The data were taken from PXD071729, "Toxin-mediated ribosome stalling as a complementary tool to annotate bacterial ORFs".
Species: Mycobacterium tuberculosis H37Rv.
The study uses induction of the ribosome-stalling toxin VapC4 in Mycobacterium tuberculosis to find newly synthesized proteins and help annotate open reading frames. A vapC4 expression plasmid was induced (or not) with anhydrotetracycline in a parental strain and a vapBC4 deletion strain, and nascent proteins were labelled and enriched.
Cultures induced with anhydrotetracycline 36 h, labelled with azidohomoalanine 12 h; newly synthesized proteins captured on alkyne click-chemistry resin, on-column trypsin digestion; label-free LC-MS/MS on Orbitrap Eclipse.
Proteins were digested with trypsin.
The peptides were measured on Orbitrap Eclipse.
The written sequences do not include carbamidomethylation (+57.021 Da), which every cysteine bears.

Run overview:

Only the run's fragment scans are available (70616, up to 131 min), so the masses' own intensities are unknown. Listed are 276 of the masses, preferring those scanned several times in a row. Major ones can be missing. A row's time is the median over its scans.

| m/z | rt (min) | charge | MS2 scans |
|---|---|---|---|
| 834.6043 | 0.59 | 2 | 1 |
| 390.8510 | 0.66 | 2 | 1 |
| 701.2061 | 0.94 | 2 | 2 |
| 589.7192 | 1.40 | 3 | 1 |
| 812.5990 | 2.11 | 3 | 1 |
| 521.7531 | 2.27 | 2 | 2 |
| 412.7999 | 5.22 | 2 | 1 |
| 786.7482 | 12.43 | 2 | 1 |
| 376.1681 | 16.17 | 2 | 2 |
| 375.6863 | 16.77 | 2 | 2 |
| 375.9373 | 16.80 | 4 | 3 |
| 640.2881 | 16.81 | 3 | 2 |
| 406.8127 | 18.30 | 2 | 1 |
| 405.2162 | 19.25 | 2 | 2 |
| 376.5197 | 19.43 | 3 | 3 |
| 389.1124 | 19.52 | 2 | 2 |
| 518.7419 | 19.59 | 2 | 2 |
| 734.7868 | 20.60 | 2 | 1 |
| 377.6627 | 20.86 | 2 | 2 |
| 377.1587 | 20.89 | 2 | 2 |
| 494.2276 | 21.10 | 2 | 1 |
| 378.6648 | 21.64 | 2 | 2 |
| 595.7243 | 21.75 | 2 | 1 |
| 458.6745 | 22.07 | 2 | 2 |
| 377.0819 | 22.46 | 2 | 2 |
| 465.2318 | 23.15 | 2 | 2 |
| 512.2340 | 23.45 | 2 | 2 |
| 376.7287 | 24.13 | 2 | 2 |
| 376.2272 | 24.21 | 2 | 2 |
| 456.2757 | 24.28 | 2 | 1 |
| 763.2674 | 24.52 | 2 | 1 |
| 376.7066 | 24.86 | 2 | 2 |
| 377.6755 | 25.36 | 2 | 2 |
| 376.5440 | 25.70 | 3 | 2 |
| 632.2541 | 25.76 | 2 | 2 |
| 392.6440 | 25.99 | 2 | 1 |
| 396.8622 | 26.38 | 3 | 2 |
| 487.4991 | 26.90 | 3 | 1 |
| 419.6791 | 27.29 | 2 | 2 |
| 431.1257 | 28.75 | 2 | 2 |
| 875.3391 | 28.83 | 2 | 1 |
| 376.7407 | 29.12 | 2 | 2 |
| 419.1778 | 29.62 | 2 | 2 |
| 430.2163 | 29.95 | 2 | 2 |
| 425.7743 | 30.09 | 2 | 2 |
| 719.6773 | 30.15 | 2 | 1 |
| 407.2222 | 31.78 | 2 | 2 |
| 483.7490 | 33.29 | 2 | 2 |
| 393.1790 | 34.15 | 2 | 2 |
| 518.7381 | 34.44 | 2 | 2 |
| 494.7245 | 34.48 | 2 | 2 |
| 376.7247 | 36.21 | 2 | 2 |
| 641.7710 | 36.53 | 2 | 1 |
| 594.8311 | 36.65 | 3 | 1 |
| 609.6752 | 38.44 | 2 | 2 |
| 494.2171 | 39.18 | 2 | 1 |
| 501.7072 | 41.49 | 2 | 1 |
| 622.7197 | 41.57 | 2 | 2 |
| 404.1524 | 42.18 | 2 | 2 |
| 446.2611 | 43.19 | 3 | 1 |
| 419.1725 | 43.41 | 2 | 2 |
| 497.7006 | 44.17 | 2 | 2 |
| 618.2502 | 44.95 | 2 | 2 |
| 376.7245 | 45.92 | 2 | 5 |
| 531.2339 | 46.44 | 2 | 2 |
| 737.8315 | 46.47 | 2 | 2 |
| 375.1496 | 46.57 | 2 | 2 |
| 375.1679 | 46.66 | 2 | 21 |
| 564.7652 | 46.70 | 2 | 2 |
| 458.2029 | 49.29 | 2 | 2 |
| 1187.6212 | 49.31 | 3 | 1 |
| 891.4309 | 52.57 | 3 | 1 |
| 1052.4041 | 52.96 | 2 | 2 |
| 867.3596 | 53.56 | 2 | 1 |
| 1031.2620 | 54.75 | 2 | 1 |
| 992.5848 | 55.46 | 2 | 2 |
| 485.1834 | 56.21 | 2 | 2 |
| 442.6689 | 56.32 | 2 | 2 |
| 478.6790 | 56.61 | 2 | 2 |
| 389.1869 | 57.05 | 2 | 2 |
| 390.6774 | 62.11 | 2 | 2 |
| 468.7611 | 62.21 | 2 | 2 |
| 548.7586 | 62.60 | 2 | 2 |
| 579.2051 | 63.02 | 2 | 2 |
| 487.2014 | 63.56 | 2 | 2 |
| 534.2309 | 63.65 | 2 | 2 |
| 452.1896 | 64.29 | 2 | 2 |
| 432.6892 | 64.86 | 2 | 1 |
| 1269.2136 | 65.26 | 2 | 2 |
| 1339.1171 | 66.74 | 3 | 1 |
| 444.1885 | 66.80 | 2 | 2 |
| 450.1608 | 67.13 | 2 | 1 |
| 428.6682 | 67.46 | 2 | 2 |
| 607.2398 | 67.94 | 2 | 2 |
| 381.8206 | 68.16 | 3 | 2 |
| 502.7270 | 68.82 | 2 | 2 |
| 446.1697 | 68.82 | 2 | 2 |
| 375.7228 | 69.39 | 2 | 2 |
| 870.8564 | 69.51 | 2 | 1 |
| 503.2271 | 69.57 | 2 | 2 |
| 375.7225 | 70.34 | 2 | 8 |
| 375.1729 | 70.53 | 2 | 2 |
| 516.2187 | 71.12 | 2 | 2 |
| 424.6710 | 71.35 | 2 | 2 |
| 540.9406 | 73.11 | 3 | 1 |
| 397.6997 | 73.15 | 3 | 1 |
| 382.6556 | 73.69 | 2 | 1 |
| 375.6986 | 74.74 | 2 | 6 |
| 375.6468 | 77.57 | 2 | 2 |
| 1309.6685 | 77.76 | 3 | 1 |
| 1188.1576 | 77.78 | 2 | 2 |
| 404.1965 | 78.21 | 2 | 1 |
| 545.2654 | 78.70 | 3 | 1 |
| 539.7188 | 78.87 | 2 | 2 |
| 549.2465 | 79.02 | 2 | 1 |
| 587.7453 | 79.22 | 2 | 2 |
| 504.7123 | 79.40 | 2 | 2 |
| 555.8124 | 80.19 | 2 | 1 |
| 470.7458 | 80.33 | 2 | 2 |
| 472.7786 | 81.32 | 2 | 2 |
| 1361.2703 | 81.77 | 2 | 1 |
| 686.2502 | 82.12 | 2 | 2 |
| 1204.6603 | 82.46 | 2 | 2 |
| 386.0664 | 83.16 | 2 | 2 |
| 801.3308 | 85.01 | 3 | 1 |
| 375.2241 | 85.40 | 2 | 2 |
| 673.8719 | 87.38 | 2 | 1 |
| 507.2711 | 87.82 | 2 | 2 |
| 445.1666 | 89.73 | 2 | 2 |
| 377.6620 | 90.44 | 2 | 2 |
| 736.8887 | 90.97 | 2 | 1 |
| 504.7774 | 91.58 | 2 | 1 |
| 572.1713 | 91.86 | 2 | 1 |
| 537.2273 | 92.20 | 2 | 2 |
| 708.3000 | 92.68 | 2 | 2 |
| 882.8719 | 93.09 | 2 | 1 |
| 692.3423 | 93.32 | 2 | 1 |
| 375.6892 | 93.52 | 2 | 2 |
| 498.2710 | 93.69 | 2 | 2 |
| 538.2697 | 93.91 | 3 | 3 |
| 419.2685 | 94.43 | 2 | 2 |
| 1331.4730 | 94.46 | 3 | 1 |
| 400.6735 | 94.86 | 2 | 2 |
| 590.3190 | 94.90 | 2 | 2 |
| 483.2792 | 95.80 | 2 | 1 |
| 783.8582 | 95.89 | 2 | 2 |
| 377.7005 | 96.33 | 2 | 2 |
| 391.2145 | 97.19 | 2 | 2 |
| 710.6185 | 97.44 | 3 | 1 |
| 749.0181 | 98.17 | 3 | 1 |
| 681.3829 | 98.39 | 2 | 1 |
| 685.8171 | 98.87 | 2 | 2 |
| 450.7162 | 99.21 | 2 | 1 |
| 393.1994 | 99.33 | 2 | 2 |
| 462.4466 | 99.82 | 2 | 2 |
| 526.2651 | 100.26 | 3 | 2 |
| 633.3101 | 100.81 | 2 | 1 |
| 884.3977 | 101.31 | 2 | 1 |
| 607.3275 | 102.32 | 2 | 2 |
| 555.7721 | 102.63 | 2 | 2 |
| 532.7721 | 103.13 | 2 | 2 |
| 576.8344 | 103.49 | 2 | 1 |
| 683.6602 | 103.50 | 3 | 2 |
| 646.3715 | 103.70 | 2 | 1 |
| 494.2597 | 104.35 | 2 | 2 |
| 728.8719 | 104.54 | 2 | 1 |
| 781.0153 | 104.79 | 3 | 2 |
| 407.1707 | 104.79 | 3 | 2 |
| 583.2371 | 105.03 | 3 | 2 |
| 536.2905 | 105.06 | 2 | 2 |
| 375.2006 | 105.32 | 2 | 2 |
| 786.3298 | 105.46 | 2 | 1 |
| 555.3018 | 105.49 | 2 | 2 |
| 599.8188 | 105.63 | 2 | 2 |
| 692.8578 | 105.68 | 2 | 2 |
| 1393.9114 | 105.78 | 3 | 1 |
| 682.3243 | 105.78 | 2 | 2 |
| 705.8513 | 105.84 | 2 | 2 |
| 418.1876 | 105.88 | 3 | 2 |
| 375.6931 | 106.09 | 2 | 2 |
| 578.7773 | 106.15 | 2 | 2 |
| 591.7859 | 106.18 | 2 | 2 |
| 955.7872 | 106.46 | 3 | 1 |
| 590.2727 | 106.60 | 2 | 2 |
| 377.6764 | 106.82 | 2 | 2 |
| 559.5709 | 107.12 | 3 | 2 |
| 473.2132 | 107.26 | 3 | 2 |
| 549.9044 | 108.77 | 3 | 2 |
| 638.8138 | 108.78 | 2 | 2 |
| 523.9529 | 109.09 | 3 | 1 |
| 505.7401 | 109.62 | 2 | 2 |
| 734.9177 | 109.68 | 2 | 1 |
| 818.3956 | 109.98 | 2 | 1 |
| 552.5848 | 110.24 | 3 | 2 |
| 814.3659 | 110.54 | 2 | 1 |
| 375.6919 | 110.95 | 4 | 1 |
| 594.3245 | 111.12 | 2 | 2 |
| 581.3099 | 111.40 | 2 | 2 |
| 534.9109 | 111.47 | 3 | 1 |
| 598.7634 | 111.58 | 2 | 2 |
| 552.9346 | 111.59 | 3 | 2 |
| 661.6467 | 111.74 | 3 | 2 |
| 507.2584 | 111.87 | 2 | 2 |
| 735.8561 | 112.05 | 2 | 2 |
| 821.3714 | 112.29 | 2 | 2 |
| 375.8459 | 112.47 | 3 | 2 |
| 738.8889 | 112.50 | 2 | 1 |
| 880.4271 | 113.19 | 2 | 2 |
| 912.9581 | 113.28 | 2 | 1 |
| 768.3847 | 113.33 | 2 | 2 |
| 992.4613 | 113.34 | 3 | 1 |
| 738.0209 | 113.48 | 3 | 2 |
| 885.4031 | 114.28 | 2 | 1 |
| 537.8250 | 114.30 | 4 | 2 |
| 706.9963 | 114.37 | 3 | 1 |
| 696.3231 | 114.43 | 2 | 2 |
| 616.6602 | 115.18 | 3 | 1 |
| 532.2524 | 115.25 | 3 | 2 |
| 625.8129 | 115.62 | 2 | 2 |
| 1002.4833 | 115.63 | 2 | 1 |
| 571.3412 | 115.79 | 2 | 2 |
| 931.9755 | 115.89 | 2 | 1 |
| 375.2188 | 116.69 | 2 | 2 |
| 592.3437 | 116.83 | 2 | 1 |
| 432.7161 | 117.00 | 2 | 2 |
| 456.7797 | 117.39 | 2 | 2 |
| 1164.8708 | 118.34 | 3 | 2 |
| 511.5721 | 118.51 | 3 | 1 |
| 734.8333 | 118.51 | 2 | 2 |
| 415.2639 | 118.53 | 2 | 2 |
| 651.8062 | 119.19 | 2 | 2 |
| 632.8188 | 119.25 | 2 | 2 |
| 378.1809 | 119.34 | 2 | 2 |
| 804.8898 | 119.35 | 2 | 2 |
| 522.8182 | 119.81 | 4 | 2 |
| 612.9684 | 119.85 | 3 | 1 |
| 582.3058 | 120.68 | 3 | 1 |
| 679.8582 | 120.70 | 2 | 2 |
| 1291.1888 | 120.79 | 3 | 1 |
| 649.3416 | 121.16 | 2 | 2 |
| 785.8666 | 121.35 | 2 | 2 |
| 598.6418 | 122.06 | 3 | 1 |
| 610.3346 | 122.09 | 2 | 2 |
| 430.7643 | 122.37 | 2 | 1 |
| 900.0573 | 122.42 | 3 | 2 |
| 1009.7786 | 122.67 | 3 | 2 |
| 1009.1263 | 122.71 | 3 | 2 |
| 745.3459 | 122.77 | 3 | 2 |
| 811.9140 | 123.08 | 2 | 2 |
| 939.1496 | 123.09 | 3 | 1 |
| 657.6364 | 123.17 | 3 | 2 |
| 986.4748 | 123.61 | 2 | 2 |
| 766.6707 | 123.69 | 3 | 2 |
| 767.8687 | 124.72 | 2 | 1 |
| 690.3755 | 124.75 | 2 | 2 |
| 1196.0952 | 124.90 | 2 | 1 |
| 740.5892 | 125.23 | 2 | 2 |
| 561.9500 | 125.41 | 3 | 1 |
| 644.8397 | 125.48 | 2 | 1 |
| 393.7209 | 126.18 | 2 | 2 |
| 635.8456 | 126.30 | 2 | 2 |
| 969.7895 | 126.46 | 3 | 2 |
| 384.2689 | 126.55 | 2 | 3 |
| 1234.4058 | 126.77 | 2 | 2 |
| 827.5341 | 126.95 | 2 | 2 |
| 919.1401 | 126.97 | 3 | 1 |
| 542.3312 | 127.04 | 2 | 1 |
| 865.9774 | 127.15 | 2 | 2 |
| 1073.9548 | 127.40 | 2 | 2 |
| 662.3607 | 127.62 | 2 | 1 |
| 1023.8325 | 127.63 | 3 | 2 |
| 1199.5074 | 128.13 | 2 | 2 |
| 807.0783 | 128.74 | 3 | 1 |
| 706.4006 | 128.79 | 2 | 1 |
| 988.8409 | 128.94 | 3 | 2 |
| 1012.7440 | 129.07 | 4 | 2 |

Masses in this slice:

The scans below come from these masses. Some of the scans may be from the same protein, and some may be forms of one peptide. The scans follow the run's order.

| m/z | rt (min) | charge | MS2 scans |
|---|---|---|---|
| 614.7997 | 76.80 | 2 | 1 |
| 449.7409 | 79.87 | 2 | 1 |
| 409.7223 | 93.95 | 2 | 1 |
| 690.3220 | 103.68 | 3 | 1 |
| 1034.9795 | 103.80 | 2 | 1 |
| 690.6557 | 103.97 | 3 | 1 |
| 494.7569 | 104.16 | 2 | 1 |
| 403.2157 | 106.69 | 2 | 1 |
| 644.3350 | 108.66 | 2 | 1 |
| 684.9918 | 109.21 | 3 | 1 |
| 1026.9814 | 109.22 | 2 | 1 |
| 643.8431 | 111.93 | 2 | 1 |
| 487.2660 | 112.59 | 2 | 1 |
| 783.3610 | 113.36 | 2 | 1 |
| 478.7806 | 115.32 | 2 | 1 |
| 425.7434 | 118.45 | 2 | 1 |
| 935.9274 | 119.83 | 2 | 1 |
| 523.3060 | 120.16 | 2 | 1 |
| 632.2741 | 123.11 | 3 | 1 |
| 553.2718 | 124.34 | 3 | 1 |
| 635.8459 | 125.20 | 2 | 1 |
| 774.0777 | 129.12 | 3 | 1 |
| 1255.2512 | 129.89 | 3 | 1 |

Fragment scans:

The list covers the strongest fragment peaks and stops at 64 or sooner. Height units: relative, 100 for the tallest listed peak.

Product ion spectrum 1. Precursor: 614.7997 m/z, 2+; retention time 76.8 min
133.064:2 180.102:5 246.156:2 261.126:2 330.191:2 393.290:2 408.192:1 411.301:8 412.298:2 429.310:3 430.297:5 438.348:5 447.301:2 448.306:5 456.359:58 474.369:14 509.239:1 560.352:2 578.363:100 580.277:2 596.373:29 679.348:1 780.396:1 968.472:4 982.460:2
Best match: IM(ox)STTVATCTK
Estimated confidence: 0.90
Protein: Conserved protein (Rv2406c, P71737)
Peak assignments:
b2 261.126
y3 408.192
y4 509.239
y5 580.277
y6 679.348
y7 780.396
y9 968.472

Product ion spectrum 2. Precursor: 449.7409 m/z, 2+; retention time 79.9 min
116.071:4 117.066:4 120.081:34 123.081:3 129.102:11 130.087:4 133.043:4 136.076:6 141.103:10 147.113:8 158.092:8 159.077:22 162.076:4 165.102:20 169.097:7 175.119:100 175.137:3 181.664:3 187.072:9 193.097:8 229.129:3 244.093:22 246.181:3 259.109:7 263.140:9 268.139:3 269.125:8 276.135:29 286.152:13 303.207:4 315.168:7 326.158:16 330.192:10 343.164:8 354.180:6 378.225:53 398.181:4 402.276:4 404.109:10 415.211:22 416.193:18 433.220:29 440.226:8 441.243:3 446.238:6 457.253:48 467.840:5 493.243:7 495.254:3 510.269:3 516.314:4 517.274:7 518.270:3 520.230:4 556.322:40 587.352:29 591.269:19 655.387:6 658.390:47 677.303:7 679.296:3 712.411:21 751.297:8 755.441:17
Best match: DAGVVPNAR
Estimated confidence: 0.99
Protein: Iron-dependent repressor IdeR (ideR, P9WMH1)
Peak assignments:
y1-NH3 158.092
a2 159.077
y1 175.119
b2 187.072
y4²⁺ 229.129
b3 244.093
a4 315.168
b4 343.164
y4-NH3 440.226
y4 457.253
y5 556.322
y6 655.387
y7 712.411
Probably co-isolated: GSPAANVGVK, 2+, precursor 450.25. Ions: y1 147.113, y2 246.181, y5 516.314, y6 587.352, y7 658.390, y8 755.441

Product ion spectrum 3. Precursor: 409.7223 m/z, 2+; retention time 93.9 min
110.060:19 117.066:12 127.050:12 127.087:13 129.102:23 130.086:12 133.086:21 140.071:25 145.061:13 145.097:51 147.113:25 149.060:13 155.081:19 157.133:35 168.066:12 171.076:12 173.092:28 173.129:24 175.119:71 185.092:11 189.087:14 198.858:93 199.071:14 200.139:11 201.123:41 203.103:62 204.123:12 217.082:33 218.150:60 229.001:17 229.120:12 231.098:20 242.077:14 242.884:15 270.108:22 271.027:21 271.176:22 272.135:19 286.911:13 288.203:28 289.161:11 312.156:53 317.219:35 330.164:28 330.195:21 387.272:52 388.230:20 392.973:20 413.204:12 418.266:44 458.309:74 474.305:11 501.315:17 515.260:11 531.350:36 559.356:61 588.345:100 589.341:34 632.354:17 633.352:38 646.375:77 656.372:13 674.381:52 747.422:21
Best match: GSDTAVIR
Estimated confidence: 0.99
Protein: Probable acyl-CoA dehydrogenase FadE23 (fadE23, P95186)
Peak assignments:
a2 117.066
b2-H2O 127.050
b2 145.061
y1 175.119
b3-H2O 242.077
y2-NH3 271.176
y2 288.203
y3 387.272
y4 458.309
y5 559.356
y6-H2O 656.372
y6 674.381
Probably co-isolated: ATDLTVAK, 2+, precursor 409.73. Ions: y1 147.113, b2 173.092, y2 218.150, y3 317.219, y4 418.266, y5 531.350, y6 646.375, y7 747.422

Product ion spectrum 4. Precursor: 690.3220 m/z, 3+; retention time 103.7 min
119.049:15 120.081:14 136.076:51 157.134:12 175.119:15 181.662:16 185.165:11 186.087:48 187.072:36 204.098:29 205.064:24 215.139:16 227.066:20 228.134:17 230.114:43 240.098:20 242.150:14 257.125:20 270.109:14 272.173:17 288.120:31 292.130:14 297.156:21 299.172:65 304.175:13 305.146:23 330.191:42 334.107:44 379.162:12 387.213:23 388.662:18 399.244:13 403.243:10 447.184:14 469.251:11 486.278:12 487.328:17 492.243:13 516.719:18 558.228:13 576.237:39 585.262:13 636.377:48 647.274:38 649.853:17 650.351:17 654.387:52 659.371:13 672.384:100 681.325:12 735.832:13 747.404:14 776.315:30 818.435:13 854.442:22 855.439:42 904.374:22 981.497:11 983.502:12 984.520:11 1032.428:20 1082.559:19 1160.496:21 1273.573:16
Best match: M(ox)GELEAEQQQLQSYITQG
Estimated confidence: 0.99
Protein: Conserved protein (Rv2406c, P71737)
Peak assignments:
imm. Y 136.076
y2-H2O 186.087
y2-NH3 187.072
y2 204.098
b2 205.064
b3-CH4SO 270.109
y3-NH3 288.120
y3 305.146
b3 334.107
internal QSY 379.162
internal LQSY 492.243
b5-H2O 558.228
b5 576.237
b6 647.274
b7 776.315
b8 904.374
b9 1032.428
b10 1160.496
b11 1273.573

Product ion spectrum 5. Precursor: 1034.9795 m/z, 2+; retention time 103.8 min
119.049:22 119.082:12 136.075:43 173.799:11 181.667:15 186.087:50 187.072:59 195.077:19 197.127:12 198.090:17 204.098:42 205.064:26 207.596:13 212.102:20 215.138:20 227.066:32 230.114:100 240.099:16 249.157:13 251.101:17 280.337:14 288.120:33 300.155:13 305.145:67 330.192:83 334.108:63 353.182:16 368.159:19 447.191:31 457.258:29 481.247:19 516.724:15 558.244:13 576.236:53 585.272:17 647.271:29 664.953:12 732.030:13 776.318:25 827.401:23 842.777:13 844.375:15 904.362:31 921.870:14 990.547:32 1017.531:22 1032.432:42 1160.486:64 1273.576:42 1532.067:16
Same neutral mass as scan 4, in a different charge state and at about the same time. The peaks in common include scan 4's b5, b6, b7, b9, b10, b11, y2 and y3.
Best match: M(ox)GELEAEQQQLQSYITQG
Estimated confidence: 0.99
Protein: Conserved protein (Rv2406c, P71737)
Peak assignments:
imm. Y 136.075
y2-H2O 186.087
y2-NH3 187.072
internal IT-H2O 197.127
y2 204.098
b2 205.064
internal TQ-H2O 212.102
internal IT 215.138
internal TQ 230.114
internal SY 251.101
y3-NH3 288.120
internal GEL 300.155
y3 305.145
b3 334.108
b4 447.191
b5 576.236
b6 647.271
b7 776.318
b9 1032.432
b10 1160.486
b11 1273.576

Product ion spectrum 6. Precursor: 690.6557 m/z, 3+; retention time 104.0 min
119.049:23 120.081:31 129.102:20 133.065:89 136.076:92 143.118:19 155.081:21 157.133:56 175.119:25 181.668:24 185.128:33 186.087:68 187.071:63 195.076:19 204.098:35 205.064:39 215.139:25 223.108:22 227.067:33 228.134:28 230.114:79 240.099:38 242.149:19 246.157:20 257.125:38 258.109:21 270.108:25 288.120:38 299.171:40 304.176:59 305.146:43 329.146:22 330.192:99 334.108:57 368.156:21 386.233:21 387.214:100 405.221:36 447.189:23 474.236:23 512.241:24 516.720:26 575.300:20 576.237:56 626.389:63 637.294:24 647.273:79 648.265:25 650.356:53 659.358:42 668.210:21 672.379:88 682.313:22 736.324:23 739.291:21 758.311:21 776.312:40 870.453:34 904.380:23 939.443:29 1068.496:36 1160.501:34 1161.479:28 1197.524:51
Best match: M(ox)GELEAEQQQLQSYITQG selected as M+1
Estimated confidence: 0.99
Protein: Conserved protein (Rv2406c, P71737)
Peak assignments:
imm. Y 136.076
y2-H2O 186.087
y2-NH3 187.071
y2 204.098
b2 205.064
b3-CH4SO 270.108
y3-NH3 288.120
y3 305.146
internal AEQ 329.146
b3 334.108
b4 447.189
b5 576.237
b6 647.273
b7-H2O 758.311
b7 776.312
b8 904.380
b10 1160.501

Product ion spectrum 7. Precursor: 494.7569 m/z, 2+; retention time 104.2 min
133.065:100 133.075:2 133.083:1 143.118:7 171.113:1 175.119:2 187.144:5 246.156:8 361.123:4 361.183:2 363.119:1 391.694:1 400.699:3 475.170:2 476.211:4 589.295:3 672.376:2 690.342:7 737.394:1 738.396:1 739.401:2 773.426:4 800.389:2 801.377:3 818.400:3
Best match: GIQTLDDAR
Estimated confidence: 0.99
Protein: Putative L-lactate dehydrogenase (lldD, P9WND5)
Peak assignments:
a2 143.118
b2 171.113
y1 175.119
y2 246.156
y3 361.183
y7-H2O²⁺ 400.699
y4 476.211
y5 589.295
y6 690.342
y7-H2O 800.389
y7-NH3 801.377
y7 818.400

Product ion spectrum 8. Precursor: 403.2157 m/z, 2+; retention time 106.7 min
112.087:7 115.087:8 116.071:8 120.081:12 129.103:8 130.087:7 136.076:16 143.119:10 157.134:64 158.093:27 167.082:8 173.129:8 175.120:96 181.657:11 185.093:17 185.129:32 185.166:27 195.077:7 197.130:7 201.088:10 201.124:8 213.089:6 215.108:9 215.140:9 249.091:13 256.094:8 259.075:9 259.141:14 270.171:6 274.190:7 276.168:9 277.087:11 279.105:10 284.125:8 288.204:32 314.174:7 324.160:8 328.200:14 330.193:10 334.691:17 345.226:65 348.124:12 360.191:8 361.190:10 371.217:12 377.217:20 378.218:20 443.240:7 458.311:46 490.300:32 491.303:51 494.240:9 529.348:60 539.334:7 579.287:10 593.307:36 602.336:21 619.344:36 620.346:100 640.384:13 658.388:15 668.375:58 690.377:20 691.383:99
Best match: M(ox)EAIGIR
Estimated confidence: 0.99
Protein: a variant or close relative of Antitoxin VapB47 (vapB47, P9WF23)
Peak assignments:
imm. R-NH3 112.087
y1-NH3 158.093
y1 175.120
b2-CH4SO 213.089
a2 249.091
b2-H2O 259.075
b2 277.087
b3-CH4SO 284.125
y2 288.204
y3-NH3 328.200
y3 345.226
b3 348.124
precursor-CH4SO²⁺ 371.217
y4 458.311
y5 529.348
y6-H2O 640.384
y6 658.388
Probably co-isolated: LAELTTR, 2+, precursor 402.23. Ions: b2 185.129, y2 276.168, b3 314.174, y3 377.217, y4 490.300, y5 619.344, y6 690.377

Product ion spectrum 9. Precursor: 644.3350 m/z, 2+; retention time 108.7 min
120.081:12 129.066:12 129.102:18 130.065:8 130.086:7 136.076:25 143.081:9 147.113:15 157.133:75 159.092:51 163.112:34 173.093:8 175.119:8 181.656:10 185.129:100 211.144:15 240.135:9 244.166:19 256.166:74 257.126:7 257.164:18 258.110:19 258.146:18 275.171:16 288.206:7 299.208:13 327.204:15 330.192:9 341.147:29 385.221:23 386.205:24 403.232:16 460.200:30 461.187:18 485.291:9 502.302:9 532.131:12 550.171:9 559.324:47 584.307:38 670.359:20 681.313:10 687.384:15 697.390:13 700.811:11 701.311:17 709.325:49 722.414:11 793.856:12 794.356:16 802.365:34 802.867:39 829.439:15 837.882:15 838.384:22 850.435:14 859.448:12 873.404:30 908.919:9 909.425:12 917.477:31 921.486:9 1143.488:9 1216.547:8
Best match: AGEIGYLPQDPK
Estimated confidence: 0.90
Protein: Probable macrolide-transport ATP-binding protein ABC transporter (Rv1473, O53164)
Peak assignments:
b2 129.066
y1-H2O 129.102
y1-NH3 130.086
imm. Y 136.076
y1 147.113
y2 244.166
b3 258.110
y5 584.307
y6 697.390
y8 917.477

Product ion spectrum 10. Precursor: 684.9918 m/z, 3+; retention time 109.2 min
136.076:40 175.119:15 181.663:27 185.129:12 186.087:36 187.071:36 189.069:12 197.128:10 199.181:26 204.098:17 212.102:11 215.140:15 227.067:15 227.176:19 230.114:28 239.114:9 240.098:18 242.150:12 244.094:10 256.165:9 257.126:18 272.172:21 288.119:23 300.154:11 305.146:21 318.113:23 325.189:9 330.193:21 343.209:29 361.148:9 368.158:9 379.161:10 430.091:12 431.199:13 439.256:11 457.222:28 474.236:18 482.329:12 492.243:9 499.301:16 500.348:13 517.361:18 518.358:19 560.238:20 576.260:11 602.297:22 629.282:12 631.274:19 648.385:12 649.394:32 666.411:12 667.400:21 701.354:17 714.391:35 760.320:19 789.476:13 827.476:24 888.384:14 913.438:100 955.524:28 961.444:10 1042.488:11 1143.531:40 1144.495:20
Relative to scan 4, this peptide measures about 15.99 Da lighter. The peaks in common include scan 4's y2 and y3. Shifted by that mass: that scan's b2 to 189.069, b3 to 318.113, b5 to 560.238, b6 to 631.274, b7 to 760.320.
Best match: MGELEAEQQQLQSYITQG
Estimated confidence: 0.99
Protein: Conserved protein (Rv2406c, P71737)
Peak assignments:
imm. Y 136.076
y2-H2O 186.087
y2-NH3 187.071
b2 189.069
y2 204.098
y3-NH3 288.119
internal GEL 300.154
y3 305.146
b3 318.113
internal QSY-H2O 361.148
internal QSY 379.161
b4 431.199
internal LQSY 492.243
b5 560.238
b6 631.274
b7 760.320
b8 888.384
b10 1144.495

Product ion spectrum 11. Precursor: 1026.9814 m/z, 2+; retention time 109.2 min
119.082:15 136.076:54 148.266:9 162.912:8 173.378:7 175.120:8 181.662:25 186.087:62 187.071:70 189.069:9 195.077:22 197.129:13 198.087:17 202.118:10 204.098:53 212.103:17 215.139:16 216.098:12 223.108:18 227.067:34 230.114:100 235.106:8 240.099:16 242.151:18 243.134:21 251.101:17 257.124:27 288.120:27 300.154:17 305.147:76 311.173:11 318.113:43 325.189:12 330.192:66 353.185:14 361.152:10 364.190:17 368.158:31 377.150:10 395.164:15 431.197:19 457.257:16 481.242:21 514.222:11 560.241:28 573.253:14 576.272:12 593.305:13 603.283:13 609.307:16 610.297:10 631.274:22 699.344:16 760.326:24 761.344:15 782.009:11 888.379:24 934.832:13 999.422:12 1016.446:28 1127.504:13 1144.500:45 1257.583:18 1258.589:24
The same neutral mass as scan 10, at another charge and at about the same time. The peaks in common include scan 10's b4, b5, b6, b7, b8, b10, y2 and y3.
Best match: MGELEAEQQQLQSYITQG
Estimated confidence: 0.99
Protein: Conserved protein (Rv2406c, P71737)
Peak assignments:
imm. Y 136.076
y2-H2O 186.087
y2-NH3 187.071
b2 189.069
y2 204.098
y3-NH3 288.120
internal GEL 300.154
y3 305.147
b3 318.113
internal SYI 364.190
b4 431.197
b5 560.241
a6 603.283
b6 631.274
b7 760.326
b8 888.379
b9-NH3 999.422
b9 1016.446
b10 1144.500
b11 1257.583
b11 isotope 1258.589

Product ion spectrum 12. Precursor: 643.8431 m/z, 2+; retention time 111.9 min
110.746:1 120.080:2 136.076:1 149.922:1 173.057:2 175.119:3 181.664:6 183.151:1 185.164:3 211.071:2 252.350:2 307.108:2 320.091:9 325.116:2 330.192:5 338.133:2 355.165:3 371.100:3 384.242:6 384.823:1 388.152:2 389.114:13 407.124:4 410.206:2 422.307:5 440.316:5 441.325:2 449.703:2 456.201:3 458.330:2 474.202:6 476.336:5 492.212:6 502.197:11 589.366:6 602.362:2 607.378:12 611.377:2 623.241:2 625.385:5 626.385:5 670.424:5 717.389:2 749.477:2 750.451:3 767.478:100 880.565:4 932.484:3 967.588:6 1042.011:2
Best match: N(deam)GM(ox)SIPPALTLR
Estimated confidence: 0.98
Protein: Putative L-lactate dehydrogenase (lldD, P9WND5)
Peak assignments:
b2 173.057
y1 175.119
b3 320.091
y7²⁺ 384.242
b4-H2O 389.114
b4 407.124
b5-H2O 502.197
y6 670.424
y7-NH3 750.451
y7 767.478
y8 880.565
y9 967.588

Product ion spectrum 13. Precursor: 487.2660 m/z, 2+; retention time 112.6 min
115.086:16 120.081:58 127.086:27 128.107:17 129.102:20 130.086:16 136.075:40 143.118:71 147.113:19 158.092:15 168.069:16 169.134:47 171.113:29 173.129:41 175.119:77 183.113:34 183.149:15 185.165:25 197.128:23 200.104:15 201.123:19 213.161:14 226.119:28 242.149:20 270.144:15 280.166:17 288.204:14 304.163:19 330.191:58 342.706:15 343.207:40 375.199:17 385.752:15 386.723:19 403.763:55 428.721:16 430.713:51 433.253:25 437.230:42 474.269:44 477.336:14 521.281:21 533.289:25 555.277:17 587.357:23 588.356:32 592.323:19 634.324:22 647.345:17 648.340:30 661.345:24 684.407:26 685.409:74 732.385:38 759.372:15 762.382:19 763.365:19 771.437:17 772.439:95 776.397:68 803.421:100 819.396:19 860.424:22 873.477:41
Best match: AVAAQNMLR
Estimated confidence: 0.99
Protein: Probable macrolide-transport ATP-binding protein ABC transporter (Rv1473, O53164)
Peak assignments:
a2 143.118
y1-NH3 158.092
b2 171.113
y1 175.119
b3 242.149
y2 288.204
y4 533.289
y5 661.345
y6 732.385
y7 803.421
Probably co-isolated: VTSPLVAER, 2+, precursor 486.28. Ions: b2 201.123, y2 304.163, y3 375.199, y4 474.269, y6 684.407, y7 771.437

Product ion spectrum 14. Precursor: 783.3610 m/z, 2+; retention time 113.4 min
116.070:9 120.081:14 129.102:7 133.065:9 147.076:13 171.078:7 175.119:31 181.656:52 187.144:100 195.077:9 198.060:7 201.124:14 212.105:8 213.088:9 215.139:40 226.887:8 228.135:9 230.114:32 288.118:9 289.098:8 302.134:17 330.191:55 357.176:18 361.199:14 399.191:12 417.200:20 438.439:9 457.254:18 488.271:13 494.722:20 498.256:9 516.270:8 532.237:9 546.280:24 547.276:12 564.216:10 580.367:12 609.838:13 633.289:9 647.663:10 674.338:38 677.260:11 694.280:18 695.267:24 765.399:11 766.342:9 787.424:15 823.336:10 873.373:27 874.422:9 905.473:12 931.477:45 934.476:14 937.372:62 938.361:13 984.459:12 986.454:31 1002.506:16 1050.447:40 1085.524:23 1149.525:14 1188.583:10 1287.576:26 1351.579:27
Best match: TLSDVLNEM(ox)RDEQ
Estimated confidence: 0.99
Protein: Antitoxin VapB47 (vapB47, P9WF23)
Peak assignments:
y1 147.076
a2 187.144
b2 215.139
internal SDV 302.134
internal LNE 357.176
b4-H2O 399.191
b4 417.200
a5 488.271
b5-H2O 498.256
b5 516.270
y5-NH3 677.260
y5 694.280
y6 823.336
y7-CH4SO 873.373
y7 937.372
y8-CH4SO 986.454
y8 1050.447
y9-CH4SO 1085.524
y9 1149.525
y11-CH4SO 1287.576
y11 1351.579

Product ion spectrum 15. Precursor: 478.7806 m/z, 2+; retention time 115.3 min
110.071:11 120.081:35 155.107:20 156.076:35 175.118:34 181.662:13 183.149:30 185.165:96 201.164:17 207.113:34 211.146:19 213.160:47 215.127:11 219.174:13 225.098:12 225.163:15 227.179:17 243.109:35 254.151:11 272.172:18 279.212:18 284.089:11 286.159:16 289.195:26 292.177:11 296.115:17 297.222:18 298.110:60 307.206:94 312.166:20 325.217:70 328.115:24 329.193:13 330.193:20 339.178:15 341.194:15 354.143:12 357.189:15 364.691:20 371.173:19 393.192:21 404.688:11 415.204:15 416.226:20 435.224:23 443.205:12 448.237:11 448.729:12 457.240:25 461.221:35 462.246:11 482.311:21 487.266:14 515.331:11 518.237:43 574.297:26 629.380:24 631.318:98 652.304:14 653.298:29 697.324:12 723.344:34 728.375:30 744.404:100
Best match: LVLGSASPGR
Estimated confidence: 0.99
Protein: Nucleoside triphosphate pyrophosphatase (Rv3282, P9WK27)
Peak assignments:
y1 175.118
a2 185.165
b2 213.160
y3-NH3 312.166
y3 329.193
y4 416.226
y5 487.266
y6 574.297
y7 631.318
y8 744.404

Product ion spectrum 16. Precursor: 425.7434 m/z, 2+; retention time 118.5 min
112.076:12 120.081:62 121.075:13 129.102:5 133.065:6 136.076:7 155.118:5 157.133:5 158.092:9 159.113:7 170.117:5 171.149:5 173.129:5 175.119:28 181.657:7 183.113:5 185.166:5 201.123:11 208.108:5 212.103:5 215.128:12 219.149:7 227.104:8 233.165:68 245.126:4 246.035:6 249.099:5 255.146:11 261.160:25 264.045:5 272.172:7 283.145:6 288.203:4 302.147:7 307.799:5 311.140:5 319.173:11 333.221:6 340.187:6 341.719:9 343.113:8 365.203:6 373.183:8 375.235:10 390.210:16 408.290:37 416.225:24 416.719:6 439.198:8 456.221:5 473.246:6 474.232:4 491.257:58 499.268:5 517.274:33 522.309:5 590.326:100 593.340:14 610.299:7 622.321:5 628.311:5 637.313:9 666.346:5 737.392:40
Best match: IFVTAGSR
Estimated confidence: 0.99
Protein: Probable acyl-CoA dehydrogenase FadE23 (fadE23, P95186)
Peak assignments:
imm. F 120.081
y1-NH3 158.092
internal VT-CO 173.129
y1 175.119
internal VT-H2O 183.113
internal VT 201.123
a2 233.165
y2-NH3 245.126
b2 261.160
y3-NH3 302.147
y3 319.173
y4-NH3 373.183
y4 390.210
y5-H2O 473.246
y5-NH3 474.232
y5 491.257
y6 590.326
y7 737.392

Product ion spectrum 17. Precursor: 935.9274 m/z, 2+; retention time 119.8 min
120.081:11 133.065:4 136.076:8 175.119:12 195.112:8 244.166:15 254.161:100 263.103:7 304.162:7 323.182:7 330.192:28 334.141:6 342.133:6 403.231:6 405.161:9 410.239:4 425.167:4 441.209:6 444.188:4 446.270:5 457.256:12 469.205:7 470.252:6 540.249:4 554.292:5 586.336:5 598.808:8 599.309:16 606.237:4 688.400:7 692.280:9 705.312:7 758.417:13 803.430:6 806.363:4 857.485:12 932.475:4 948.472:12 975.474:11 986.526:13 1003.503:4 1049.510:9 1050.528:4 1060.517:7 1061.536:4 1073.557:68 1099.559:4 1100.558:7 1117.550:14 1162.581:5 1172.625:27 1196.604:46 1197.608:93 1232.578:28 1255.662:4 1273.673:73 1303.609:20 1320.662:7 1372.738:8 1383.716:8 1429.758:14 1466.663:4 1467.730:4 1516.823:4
Best match: AAFDYADGGAEDELSIAR
Estimated confidence: 0.99
Protein: Putative L-lactate dehydrogenase (lldD, P9WND5)
Peak assignments:
imm. F 120.081
imm. Y 136.076
y1 175.119
y4 446.270
y6 688.400
y7 803.430
y8 932.475
y9 1003.503
y10 1060.517
y11 1117.550
y12 1232.578
y13 1303.609
y14 1466.663
Probably co-isolated: IANGSGVTVSEVNQLVER, 2+, precursor 936.49. Ions: y2 304.162, y3 403.231, y6 758.417, y7 857.485, y8 986.526, y9 1073.557, y10 1172.625, y11 1273.673, y12 1372.738, y13 1429.758

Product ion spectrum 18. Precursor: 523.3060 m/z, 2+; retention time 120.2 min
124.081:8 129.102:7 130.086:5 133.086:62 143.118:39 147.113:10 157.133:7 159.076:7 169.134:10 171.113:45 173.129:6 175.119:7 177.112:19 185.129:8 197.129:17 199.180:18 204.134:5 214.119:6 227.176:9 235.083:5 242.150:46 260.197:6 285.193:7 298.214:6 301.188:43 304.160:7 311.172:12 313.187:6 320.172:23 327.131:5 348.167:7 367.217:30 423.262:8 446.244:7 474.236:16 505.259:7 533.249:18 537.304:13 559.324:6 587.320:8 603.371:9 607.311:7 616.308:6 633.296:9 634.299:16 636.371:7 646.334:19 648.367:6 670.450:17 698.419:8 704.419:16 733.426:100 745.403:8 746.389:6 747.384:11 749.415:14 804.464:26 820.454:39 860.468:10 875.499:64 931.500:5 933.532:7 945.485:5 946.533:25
Best match: VAAAPVNYLK
Estimated confidence: 0.99
Protein: Zinc metalloprotease Rip1 (rip1, P9WHS3)
Peak assignments:
y1-H2O 129.102
y1-NH3 130.086
a2 143.118
y1 147.113
internal PV-CO 169.134
b2 171.113
internal PV 197.129
internal VN 214.119
b3 242.150
y2 260.197
a4 285.193
internal PVN 311.172
b4 313.187
y6²⁺ 367.217
y3 423.262
internal PVNY 474.236
y4 537.304
internal PVNYL 587.320
y5 636.371
y6 733.426
y7 804.464
y8 875.499
y9 946.533

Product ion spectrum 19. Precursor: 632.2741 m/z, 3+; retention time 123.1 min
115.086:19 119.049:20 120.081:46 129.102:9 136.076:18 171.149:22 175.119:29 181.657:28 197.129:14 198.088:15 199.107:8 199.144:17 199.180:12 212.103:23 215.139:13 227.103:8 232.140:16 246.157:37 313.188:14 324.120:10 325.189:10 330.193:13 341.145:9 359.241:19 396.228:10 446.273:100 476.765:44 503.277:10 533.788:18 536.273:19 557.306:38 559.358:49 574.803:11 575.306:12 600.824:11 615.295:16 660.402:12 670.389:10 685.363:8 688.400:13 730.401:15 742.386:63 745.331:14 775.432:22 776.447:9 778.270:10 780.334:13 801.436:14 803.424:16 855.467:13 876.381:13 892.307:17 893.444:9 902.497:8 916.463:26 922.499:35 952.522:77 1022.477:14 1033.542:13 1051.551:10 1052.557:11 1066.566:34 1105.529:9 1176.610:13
Against scan 17, this peptide measures about 23.96 Da heavier. The peaks in common include that scan's y1, y4, y6 and y7.
Best match: AAFDYADGGAEDELSIAR, carrying an aluminium ion in place of three protons (+23.958 Da) at an undetermined site
Estimated confidence: 0.90
Protein: Putative L-lactate dehydrogenase (lldD, P9WND5)
Peak assignments:
a2 115.086
imm. F 120.081
imm. Y 136.076
y1 175.119
y2 246.157
y3 359.241
y4 446.273
y5 559.358
y6-H2O 670.389
y6 688.400
b7 778.270
y7 803.424
b9 892.307

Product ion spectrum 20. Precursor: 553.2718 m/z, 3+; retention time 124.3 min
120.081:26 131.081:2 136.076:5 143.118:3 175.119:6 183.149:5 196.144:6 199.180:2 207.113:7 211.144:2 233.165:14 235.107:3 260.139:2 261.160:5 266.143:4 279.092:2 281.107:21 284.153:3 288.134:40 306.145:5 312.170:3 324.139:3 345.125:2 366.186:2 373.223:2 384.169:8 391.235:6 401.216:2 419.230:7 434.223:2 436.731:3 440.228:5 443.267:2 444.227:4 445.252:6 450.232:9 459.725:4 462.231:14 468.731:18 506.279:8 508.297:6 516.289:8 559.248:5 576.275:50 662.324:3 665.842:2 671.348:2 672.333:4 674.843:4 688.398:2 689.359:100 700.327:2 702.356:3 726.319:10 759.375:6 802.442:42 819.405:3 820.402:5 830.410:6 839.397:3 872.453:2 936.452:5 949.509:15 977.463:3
Best match: AYLYGLM(ox)AGGEAGVNR
Estimated confidence: 0.90
Protein: Putative L-lactate dehydrogenase (lldD, P9WND5)
Peak assignments:
imm. Y 136.076
y1 175.119
a2 207.113
b2 235.107
y4 445.252
y5 516.289
y7 702.356
y8 759.375
y9 830.410

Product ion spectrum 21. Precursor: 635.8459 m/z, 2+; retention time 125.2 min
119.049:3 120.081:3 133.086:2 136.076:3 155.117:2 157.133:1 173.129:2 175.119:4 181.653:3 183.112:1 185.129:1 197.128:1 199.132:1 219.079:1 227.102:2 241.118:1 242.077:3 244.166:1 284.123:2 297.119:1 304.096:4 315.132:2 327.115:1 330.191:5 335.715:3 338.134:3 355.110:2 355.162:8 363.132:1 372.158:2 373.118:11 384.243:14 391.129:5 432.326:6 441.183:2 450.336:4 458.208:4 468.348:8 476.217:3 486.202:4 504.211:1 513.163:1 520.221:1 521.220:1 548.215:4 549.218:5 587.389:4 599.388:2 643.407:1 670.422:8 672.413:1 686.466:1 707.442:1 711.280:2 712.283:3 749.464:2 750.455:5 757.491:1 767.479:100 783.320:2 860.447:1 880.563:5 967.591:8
Compared with scan 12, the neutral mass is about 15.99 Da lighter. The peaks in common include scan 12's y1, y6, y7, y7²⁺, y8 and y9. Shifted by that mass: that scan's b3 to 304.096, b4 to 391.129.
Best match: N(deam)GMSIPPALTLR
Estimated confidence: 0.85
Alternatives: something else, probability 0.15
Protein: Putative L-lactate dehydrogenase (lldD, P9WND5)
Peak assignments:
internal AL-CO 157.133
y1 175.119
internal AL 185.129
internal MS 219.079
b3 304.096
y6²⁺ 335.715
a4 363.132
b4-H2O 373.118
y7²⁺ 384.243
b4 391.129
a5 476.217
b5-H2O 486.202
b5 504.211
y6 670.422
y7-H2O 749.464
y7-NH3 750.455
y7 767.479
y8 880.563
y9 967.591

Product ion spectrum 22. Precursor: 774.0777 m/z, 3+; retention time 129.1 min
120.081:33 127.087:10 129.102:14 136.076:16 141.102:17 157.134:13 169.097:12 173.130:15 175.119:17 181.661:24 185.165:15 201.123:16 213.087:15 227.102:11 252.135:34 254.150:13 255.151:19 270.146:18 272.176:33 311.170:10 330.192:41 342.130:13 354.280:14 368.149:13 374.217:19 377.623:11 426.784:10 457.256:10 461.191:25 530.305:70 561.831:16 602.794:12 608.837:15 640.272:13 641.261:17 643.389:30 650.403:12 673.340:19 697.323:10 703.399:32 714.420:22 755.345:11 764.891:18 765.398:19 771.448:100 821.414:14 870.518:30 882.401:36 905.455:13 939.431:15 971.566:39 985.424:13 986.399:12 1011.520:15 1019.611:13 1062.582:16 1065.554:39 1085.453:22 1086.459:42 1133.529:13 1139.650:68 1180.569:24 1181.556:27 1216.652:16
Best match: WIPNGQGGELQPATVGAIGVGAAR selected as M+1
Estimated confidence: 0.75
Alternatives: WIPN(deam)GQGGELQPATVGAIGVGAAR, probability 0.10
The extra dalton could be deamidation or an isotope peak.
Protein: Zinc metalloprotease Rip1 (rip1, P9WHS3)
Peak assignments, taking the likeliest candidate:
y1 175.119
internal PAT-H2O 252.135
internal PAT 270.146
a2 272.176
y4 374.217
y6 530.305
y7 643.389
y8 714.420
y9 771.448
y10 870.518
b9 939.431
y11 971.566
y13 1139.650
b11 1180.569

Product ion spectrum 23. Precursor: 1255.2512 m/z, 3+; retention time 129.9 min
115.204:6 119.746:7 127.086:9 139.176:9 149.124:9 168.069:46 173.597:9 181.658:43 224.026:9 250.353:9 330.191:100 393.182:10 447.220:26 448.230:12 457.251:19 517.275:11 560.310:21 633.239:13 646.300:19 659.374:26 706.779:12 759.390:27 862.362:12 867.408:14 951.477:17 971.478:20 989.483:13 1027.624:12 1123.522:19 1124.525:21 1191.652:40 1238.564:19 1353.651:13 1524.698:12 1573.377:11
Best match: VWAAM(ox)AITEPEFGSDSAAVSTTATLDGDEYVINGEK selected as M+2
Estimated confidence: 0.75
Alternatives: VW(ox)AAMAITEPEFGSDSAAVSTTATLDGDEYVINGEK selected as M+2, probability 0.10
These differ only in where the modification sits.
Protein: Probable acyl-CoA dehydrogenase FadE23 (fadE23, P95186)
Peak assignments, taking the likeliest candidate:
y6²⁺ 330.191
y4 447.220
y5 560.310
b6 646.300
y6 659.374
b7 759.390
y8 951.477
b9-H2O 971.478
b9 989.483
y10 1123.522
y10 isotope 1124.525
y11 1238.564

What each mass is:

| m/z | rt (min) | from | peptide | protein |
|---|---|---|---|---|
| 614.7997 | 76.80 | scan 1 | IM(ox)STTVATCTK | Conserved protein (P71737) |
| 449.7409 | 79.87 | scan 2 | DAGVVPNAR | ideR |
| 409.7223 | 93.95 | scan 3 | GSDTAVIR | fadE23 |
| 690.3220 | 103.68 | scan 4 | M(ox)GELEAEQQQLQSYITQG | Conserved protein (P71737) |
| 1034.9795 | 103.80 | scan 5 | M(ox)GELEAEQQQLQSYITQG | Conserved protein (P71737) |
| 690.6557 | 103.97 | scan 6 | M(ox)GELEAEQQQLQSYITQG selected as M+1 | Conserved protein (P71737) |
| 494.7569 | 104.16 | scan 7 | GIQTLDDAR | lldD |
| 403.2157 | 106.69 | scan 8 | M(ox)EAIGIR | a variant or close relative of vapB47 |
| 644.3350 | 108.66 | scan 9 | AGEIGYLPQDPK | Probable macrolide-transport ATP-binding protein ABC transporter (O53164) |
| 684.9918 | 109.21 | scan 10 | MGELEAEQQQLQSYITQG | Conserved protein (P71737) |
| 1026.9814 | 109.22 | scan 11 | MGELEAEQQQLQSYITQG | Conserved protein (P71737) |
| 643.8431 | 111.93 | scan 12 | N(deam)GM(ox)SIPPALTLR | lldD |
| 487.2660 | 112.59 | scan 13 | AVAAQNMLR | Probable macrolide-transport ATP-binding protein ABC transporter (O53164) |
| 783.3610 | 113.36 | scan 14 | TLSDVLNEM(ox)RDEQ | vapB47 |
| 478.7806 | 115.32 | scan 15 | LVLGSASPGR | Rv3282 |
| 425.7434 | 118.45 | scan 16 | IFVTAGSR | fadE23 |
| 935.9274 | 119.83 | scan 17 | AAFDYADGGAEDELSIAR | lldD |
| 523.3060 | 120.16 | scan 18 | VAAAPVNYLK | rip1 |
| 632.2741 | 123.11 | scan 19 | AAFDYADGGAEDELSIAR with an aluminium ion in place of three protons (+23.958 Da) (unlocalised) | lldD |
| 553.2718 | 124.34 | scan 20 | AYLYGLM(ox)AGGEAGVNR | lldD |
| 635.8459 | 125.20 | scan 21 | N(deam)GMSIPPALTLR | lldD |
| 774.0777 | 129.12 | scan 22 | WIPNGQGGELQPATVGAIGVGAAR selected as M+1 (uncertain) | rip1 |
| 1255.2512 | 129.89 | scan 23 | VWAAM(ox)AITEPEFGSDSAAVSTTATLDGDEYVINGEK selected as M+2 (site uncertain) | fadE23 |

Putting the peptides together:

- Scans 1, 4, 5, 6, 10 and 11: 2 peptides of Conserved protein (Rv2406c, P71737). These scans cover residues 74-84 and 125-142 of its 142 residues.
- Scans 3, 16 and 23: 3 peptides of Probable acyl-CoA dehydrogenase FadE23 (fadE23, P95186). These scans cover residues 127-170 and 214-221 of its 401 residues.
- Scans 7, 12, 17, 19, 20 and 21: 4 peptides of Putative L-lactate dehydrogenase (lldD, P9WND5). These scans cover residues 51-68, 202-213, 278-286 and 357-372 of its 414 residues.
- Scans 8 and 14: 2 peptides of Antitoxin VapB47 (vapB47, P9WF23) or of its close relatives.
- Scans 9 and 13: 2 peptides of Probable macrolide-transport ATP-binding protein ABC transporter (Rv1473, O53164). These scans cover residues 63-74 and 294-302 of its 542 residues.
- Scans 18 and 22: 2 peptides of Zinc metalloprotease Rip1 (rip1, P9WHS3). These scans cover residues 218-241 and 363-372 of its 404 residues.